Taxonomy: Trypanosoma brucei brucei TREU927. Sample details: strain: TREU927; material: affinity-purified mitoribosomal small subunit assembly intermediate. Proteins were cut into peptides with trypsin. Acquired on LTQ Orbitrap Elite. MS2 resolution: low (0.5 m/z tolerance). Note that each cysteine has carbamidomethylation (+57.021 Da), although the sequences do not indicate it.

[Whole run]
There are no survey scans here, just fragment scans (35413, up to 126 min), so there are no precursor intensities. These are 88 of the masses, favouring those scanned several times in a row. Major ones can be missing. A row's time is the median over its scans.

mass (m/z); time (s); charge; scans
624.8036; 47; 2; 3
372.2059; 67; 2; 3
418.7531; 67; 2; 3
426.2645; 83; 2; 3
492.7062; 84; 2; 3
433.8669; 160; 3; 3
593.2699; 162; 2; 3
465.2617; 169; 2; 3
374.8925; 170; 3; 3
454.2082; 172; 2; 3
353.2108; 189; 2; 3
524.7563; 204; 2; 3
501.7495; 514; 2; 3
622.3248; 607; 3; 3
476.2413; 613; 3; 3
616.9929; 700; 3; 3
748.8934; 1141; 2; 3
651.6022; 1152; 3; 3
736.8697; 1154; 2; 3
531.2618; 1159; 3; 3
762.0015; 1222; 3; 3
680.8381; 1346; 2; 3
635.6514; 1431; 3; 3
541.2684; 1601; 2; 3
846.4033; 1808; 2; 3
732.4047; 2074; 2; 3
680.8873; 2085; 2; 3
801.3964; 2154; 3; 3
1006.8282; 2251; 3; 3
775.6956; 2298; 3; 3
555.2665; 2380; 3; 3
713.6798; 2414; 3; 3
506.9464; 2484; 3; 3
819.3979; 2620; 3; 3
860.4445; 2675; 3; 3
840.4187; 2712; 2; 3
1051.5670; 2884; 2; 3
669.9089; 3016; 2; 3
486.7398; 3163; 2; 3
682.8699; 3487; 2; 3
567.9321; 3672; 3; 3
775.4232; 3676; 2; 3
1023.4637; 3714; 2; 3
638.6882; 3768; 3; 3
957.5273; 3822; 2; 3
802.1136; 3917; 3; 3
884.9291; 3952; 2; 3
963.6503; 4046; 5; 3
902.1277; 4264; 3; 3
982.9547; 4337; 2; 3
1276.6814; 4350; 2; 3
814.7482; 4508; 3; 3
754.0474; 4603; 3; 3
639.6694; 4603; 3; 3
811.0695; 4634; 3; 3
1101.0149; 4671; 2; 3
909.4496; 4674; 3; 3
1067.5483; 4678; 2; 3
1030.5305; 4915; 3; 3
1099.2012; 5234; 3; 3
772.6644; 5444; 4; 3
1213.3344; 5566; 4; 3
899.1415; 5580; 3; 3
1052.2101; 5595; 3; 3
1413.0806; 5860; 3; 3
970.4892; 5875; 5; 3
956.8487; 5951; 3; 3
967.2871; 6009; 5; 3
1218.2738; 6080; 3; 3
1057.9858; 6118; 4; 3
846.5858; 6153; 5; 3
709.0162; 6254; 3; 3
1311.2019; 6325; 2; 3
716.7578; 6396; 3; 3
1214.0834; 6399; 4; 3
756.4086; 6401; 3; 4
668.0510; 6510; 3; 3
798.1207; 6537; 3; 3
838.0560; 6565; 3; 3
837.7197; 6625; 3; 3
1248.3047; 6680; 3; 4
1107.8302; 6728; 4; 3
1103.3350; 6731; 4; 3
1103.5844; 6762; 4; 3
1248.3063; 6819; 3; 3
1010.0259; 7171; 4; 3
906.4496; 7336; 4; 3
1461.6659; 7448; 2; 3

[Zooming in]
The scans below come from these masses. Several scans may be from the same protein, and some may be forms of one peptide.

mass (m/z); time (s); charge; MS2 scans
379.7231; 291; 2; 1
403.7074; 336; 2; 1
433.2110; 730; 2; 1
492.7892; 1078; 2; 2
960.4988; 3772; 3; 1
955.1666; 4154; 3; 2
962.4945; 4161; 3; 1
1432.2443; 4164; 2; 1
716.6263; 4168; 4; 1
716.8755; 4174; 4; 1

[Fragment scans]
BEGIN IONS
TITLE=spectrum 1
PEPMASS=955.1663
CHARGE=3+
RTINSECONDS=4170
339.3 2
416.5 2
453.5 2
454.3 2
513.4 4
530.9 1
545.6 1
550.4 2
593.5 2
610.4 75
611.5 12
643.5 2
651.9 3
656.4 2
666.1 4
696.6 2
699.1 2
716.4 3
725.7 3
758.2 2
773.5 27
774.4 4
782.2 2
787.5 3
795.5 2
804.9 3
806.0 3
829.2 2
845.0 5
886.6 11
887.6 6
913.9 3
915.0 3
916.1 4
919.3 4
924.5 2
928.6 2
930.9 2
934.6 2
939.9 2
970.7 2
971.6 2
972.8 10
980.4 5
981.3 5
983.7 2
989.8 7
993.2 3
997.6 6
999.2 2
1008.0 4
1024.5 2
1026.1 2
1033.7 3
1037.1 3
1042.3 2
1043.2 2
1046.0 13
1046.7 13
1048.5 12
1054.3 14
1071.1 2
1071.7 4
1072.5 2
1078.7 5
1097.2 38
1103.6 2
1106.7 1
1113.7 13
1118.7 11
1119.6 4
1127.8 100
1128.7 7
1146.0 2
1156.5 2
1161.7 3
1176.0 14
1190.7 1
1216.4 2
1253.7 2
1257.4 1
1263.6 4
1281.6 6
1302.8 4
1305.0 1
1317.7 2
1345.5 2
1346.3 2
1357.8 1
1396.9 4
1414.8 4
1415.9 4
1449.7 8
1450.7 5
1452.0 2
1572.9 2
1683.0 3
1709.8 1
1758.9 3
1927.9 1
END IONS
Likeliest peptide: VYDREELQGVLFPAAGTMLYPPLQR - secure
Annotated peaks: 513.4: y4, 610.4: y5, 773.5: y6, 886.6: y7, 1118.7: y9, 1317.7: y12, 1414.8: y13, 916.1: y17++, 1033.7: b8, 1302.8: b11, 651.9: b11++, 1449.7: b12, 725.7: b12++, 845.0: b15++, 989.8: b18++, 1046.0: b19++, 1127.8: b20++, 915.0: b17-H2O++, 1176.0: b21++ or y10, 611.5: y5 M+1, 1119.6: y9 M+1, 1415.9: y13 M+1, 1450.7: b12 M+1

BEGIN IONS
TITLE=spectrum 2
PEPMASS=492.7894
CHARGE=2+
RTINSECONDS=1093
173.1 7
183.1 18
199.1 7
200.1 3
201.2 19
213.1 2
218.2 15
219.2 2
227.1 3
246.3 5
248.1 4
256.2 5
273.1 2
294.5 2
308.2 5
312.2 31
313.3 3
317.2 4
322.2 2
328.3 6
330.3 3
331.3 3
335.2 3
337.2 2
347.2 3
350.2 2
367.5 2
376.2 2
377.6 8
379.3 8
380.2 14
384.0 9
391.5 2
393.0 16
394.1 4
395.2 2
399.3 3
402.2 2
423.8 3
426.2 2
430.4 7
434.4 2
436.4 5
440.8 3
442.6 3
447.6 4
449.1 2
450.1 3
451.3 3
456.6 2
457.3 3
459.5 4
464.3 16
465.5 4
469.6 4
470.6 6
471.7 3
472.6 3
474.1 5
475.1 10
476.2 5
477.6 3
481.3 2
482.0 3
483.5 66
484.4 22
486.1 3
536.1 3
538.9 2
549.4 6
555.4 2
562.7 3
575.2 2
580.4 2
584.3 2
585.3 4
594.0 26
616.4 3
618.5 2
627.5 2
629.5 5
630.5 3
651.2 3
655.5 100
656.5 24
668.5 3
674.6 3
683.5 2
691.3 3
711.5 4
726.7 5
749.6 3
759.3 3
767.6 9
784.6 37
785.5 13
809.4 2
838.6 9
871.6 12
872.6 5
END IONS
Likeliest peptide: LSEPQLVAK - secure
Annotated peaks: 218.2: y2, 430.4: y4, 655.5: y6, 784.6: y7, 393.0: y7++, 871.6: y8, 201.2: b2, 330.3: b3, 555.4: b5, 668.5: b6, 767.6: b7, 838.6: b8, 384.0: y7-H2O++, 183.1: b2-H2O, 312.2: b3-H2O, 749.6: b7-H2O, 483.5: precursor-H2O++, 656.5: y6 M+1, 785.5: y7 M+1, 872.6: y8 M+1

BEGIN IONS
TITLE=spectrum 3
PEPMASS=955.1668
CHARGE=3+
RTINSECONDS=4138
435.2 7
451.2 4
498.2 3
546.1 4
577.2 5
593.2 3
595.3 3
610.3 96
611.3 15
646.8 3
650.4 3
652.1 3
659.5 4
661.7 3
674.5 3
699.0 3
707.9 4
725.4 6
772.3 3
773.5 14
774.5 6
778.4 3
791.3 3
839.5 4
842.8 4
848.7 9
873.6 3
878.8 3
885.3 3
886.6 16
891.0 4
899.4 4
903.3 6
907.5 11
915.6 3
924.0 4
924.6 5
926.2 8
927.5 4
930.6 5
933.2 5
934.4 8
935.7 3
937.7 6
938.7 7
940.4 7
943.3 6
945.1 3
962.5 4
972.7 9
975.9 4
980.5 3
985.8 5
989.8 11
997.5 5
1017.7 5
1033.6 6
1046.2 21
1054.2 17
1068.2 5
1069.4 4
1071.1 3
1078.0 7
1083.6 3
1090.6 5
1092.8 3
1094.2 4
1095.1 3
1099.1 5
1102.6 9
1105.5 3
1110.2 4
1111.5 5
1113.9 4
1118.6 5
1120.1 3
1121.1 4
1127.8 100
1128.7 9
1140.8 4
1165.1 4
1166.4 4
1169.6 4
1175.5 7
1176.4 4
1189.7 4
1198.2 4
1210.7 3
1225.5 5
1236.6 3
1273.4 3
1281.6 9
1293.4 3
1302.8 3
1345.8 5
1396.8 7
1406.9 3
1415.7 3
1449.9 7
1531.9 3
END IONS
The same precursor as scan 1. The peaks in common include that scan's b11, b12, b18++, b19++, b20++, y5, y6 and y7.
Likeliest peptide: VYDREELQGVLFPAAGTMLYPPLQR - secure
Annotated peaks: 610.3: y5, 773.5: y6, 886.6: y7, 1017.7: y8, 1033.6: b8, 1090.6: b9, 1189.7: b10, 1302.8: b11, 1449.9: b12, 989.8: b18++, 1046.2: b19++, 1127.8: b20++, 1281.6: b23++, 611.3: y5 M+1, 774.5: y6 M+1

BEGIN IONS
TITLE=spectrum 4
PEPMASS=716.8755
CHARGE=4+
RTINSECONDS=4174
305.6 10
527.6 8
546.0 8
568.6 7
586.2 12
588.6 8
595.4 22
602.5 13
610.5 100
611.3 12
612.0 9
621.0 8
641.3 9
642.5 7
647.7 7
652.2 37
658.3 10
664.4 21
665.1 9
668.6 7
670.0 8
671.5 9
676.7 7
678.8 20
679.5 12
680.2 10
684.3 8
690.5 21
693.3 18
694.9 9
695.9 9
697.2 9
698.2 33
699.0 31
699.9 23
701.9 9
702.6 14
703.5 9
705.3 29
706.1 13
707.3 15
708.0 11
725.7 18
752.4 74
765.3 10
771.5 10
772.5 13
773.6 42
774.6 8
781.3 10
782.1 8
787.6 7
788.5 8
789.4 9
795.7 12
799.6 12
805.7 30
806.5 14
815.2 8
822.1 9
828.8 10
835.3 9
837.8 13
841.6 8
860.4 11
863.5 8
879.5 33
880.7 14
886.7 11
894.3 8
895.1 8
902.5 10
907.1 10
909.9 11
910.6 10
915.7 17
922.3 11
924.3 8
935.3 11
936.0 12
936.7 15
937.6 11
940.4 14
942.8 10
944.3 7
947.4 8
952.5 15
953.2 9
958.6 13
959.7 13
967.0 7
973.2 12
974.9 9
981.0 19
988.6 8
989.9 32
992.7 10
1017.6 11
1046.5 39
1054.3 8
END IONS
Likeliest peptide: VYDREELQGVLFPAAGTMLYPPLQR picked at isotope +1 - uncertain / VYDREELQ[Deamidated]GVLFPAAGTMLYPPLQR - outside chance
The 1 Da shift has two readings: isotope or deamidation.
Annotated peaks (best match): 610.5: y5, 773.6: y6, 1017.6: y8, 588.6: y10++, 708.0: y13++, 546.0: b9++, 652.2: b11++, 924.3: b17++, 989.9: b18++, 1046.5: b19++, 611.3: y5 M+1, 774.6: y6 M+1

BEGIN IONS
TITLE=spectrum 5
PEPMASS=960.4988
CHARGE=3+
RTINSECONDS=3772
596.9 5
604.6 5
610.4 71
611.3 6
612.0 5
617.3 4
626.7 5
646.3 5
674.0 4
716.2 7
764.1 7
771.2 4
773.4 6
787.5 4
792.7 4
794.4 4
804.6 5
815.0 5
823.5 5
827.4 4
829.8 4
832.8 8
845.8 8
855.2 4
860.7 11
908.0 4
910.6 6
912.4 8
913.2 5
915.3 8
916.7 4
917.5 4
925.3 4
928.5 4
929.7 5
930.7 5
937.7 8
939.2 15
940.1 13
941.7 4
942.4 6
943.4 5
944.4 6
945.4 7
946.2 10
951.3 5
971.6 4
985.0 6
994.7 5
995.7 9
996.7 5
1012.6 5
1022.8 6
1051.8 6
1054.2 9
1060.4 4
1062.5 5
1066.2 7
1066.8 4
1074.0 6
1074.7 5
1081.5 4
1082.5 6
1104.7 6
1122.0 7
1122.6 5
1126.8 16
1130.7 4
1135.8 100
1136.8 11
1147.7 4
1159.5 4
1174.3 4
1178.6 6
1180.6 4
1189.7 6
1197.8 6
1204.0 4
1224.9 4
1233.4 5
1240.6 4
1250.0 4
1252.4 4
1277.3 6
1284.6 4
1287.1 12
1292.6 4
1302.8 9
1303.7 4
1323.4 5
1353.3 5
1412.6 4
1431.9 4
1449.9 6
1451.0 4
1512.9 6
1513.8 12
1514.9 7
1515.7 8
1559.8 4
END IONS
Compared with scan 3, the neutral mass is about 16.00 Da heavier. Recurring here: scan 3's b10, b11, b12, y5 and y6. Shifted by that mass, divided by the ion's charge: that scan's b19++ to 1054.2, b20++ to 1135.8.
Likeliest peptide: VYDREELQGVLFPAAGTM[Oxidation]LYPPLQR - favoured
Annotated peaks: 610.4: y5, 773.4: y6, 1189.7: b10, 1302.8: b11, 1449.9: b12, 1054.2: b19++, 1135.8: b20++, 1126.8: b20-H2O++, 611.3: y5 M+1, 1303.7: b11 M+1, 1451.0: b12 M+1

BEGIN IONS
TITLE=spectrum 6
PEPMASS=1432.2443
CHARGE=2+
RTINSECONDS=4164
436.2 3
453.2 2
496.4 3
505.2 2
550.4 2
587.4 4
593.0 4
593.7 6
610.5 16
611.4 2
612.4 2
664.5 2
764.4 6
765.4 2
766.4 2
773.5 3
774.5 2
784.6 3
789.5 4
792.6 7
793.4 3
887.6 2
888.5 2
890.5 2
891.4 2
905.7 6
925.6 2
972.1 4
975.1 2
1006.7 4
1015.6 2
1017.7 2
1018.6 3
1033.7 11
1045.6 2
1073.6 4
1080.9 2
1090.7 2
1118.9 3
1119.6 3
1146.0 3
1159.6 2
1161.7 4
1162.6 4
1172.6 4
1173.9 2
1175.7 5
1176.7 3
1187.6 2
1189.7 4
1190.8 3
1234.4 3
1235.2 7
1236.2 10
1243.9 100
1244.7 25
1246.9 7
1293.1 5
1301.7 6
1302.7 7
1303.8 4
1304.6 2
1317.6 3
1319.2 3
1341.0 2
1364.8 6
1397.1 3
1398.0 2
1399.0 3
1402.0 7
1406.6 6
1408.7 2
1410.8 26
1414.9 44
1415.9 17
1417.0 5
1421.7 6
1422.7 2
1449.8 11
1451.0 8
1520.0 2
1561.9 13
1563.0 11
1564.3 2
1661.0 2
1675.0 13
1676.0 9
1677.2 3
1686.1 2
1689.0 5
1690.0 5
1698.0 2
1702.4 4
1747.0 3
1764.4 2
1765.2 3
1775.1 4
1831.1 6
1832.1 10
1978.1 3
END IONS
The same neutral mass as scan 1, in a different charge state and at about the same time. Shared peaks include that scan's b8, b11, b12, y5, y6, y9 and y13.
Likeliest peptide: VYDREELQGVLFPAAGTMLYPPLQR - secure
Annotated peaks: 610.5: y5, 773.5: y6, 1017.7: y8, 1118.9: y9, 1175.7: y10, 1246.9: y11, 1414.9: y13, 1561.9: y14, 1675.0: y15, 1831.1: y17, 1243.9: y22++, 792.6: b6, 905.7: b7, 1033.7: b8, 1090.7: b9, 1189.7: b10, 1302.7: b11, 1449.8: b12, 1689.0: b15, 1978.1: b18, 496.4: y4-NH3, 887.6: b7-H2O, 888.5: b7-NH3, 1015.6: b8-H2O, 1073.6: b9-NH3, 1172.6: b10-NH3, 764.4: a6, 1161.7: a10, 1661.0: a15, 611.4: y5 M+1, 793.4: b6 M+1, 1176.7: y10 M+1, 1190.8: b10 M+1, 1303.8: b11 M+1, 1415.9: y13 M+1, 1563.0: y14 M+1, 1676.0: y15 M+1, 1690.0: b15 M+1

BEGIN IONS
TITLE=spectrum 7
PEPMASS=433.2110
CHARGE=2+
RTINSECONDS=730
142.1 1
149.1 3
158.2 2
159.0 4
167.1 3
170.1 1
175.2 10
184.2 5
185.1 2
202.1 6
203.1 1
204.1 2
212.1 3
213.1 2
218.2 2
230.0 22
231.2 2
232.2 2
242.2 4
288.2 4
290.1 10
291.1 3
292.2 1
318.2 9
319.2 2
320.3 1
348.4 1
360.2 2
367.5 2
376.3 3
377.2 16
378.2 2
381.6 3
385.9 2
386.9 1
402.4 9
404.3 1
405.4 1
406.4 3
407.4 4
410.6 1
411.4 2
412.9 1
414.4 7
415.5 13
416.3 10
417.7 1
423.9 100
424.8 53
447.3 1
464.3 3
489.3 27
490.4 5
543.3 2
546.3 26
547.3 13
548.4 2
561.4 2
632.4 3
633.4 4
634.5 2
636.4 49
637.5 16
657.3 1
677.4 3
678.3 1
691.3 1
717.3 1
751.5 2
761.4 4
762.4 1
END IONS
Likeliest peptide: NDFSNIR - secure
Annotated peaks: 175.2: y1, 288.2: y2, 402.4: y3, 489.3: y4, 636.4: y5, 751.5: y6, 376.3: y6++, 230.0: b2, 377.2: b3, 464.3: b4, 212.1: b2-H2O, 360.2: b3-NH3, 202.1: a2, 423.9: precursor-H2O++, 378.2: b3 M+1, 490.4: y4 M+1, 637.5: y5 M+1

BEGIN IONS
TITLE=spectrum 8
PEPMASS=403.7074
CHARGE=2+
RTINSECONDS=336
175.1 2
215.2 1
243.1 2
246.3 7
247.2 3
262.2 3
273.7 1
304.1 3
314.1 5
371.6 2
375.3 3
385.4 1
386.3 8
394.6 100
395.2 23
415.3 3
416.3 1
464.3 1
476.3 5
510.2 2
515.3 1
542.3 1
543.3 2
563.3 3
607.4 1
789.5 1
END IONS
Likeliest peptide: QAMTLDK - favoured
Annotated peaks: 262.2: y2, 375.3: y3, 476.3: y4, 304.1: y5++, 314.1: b3-NH3, 415.3: b4-NH3, 394.6: precursor-H2O++, 416.3: b4-NH3 M+1

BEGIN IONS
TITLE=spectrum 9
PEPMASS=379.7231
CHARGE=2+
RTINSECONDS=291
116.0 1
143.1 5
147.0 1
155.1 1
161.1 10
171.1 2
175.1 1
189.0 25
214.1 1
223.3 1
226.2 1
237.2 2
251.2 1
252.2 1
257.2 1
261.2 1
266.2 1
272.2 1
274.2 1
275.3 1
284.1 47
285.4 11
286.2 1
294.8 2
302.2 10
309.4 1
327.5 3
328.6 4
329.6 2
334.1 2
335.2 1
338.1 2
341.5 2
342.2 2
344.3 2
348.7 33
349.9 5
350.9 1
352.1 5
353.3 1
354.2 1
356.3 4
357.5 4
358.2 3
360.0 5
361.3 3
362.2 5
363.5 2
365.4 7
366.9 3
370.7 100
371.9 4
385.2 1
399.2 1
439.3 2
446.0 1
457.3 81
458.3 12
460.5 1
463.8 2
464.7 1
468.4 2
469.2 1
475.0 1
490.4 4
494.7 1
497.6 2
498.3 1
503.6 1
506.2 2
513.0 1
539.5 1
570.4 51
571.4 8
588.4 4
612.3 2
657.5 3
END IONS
Likeliest peptide: TSIPVNK - secure
Annotated peaks: 457.3: y4, 570.4: y5, 657.5: y6, 189.0: b2, 302.2: b3, 284.1: b3-H2O, 161.1: a2, 370.7: precursor-H2O++, 458.3: y4 M+1, 571.4: y5 M+1

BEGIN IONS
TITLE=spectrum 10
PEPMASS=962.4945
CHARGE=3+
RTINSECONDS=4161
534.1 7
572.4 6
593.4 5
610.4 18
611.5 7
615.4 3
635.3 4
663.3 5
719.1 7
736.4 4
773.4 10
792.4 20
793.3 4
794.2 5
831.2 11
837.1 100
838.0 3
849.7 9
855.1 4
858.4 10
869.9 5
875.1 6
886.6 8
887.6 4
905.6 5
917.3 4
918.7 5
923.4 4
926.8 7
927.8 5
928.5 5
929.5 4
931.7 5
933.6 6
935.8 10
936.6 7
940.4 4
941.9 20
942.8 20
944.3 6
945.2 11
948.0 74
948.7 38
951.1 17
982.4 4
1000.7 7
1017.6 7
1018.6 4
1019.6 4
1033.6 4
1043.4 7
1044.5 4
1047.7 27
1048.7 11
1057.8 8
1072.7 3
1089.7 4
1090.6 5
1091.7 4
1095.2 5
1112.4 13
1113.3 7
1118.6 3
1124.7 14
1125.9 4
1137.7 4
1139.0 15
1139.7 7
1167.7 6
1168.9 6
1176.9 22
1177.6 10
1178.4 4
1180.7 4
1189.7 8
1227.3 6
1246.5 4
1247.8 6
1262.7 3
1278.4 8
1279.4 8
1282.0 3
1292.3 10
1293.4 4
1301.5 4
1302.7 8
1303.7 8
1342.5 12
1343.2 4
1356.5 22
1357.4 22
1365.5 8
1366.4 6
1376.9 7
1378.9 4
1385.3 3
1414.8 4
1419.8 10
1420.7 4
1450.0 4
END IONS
Likeliest peptide: not identified

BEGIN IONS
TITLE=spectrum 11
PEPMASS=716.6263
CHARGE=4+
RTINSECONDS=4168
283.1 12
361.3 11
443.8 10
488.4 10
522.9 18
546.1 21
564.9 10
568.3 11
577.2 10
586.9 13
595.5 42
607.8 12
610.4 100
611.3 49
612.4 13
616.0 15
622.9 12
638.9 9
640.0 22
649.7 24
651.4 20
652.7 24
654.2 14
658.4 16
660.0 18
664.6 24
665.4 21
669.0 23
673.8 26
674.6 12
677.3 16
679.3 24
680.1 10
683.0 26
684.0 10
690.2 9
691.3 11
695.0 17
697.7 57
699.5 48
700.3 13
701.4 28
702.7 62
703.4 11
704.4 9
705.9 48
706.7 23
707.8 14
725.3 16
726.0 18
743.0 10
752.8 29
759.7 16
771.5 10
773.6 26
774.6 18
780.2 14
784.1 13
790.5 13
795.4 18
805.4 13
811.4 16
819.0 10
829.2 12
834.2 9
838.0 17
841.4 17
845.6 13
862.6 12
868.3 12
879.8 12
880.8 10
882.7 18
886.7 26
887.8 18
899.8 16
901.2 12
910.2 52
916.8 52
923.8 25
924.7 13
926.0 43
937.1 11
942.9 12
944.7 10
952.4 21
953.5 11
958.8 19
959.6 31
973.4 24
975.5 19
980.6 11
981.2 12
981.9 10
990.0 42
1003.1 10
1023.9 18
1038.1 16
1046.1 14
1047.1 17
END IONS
Same neutral mass as scan 1, in a different charge state and at about the same time. Shared peaks include that scan's b19++, y5, y6 and y7.
Likeliest peptide: VYDREELQGVLFPAAGTMLYPPLQR - probable
Annotated peaks: 610.4: y5, 773.6: y6, 886.7: y7, 595.5: b10++, 1046.1: b19++, 611.3: y5 M+1

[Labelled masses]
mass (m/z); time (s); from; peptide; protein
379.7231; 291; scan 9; TSIPVNK; Uncharacterized protein (Q385T7)
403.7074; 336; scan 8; QAMTLDK (uncertain); Tb08.4A8.150, if the peptide is right
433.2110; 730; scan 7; NDFSNIR; Tb08.4A8.150
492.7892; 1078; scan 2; LSEPQLVAK; Uncharacterized protein (Q385T7)
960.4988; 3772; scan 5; VYDREELQGVLFPAAGTM[Oxidation]LYPPLQR (uncertain); Tb08.4A8.150, if the peptide is right
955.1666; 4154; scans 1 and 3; VYDREELQGVLFPAAGTMLYPPLQR; Tb08.4A8.150
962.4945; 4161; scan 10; unknown; -
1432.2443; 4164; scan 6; VYDREELQGVLFPAAGTMLYPPLQR; Tb08.4A8.150
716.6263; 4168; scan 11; VYDREELQGVLFPAAGTMLYPPLQR; Tb08.4A8.150
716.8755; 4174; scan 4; VYDREELQGVLFPAAGTMLYPPLQR picked at isotope +1 (uncertain); Tb08.4A8.150

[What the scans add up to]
- Scans 1, 3, 4, 6, 7 and 11: 2 peptides of Uncharacterized protein (Tb08.4A8.150, Q57UZ6). These scans cover residues 138-144 and 147-171 of its 183 residues. Scans 5 and 8 may belong here too.
- Scans 2 and 9: 2 peptides of Uncharacterized protein (Tb11.02.2420, Q385T7). These scans cover residues 70-78 and 88-94 of its 174 residues.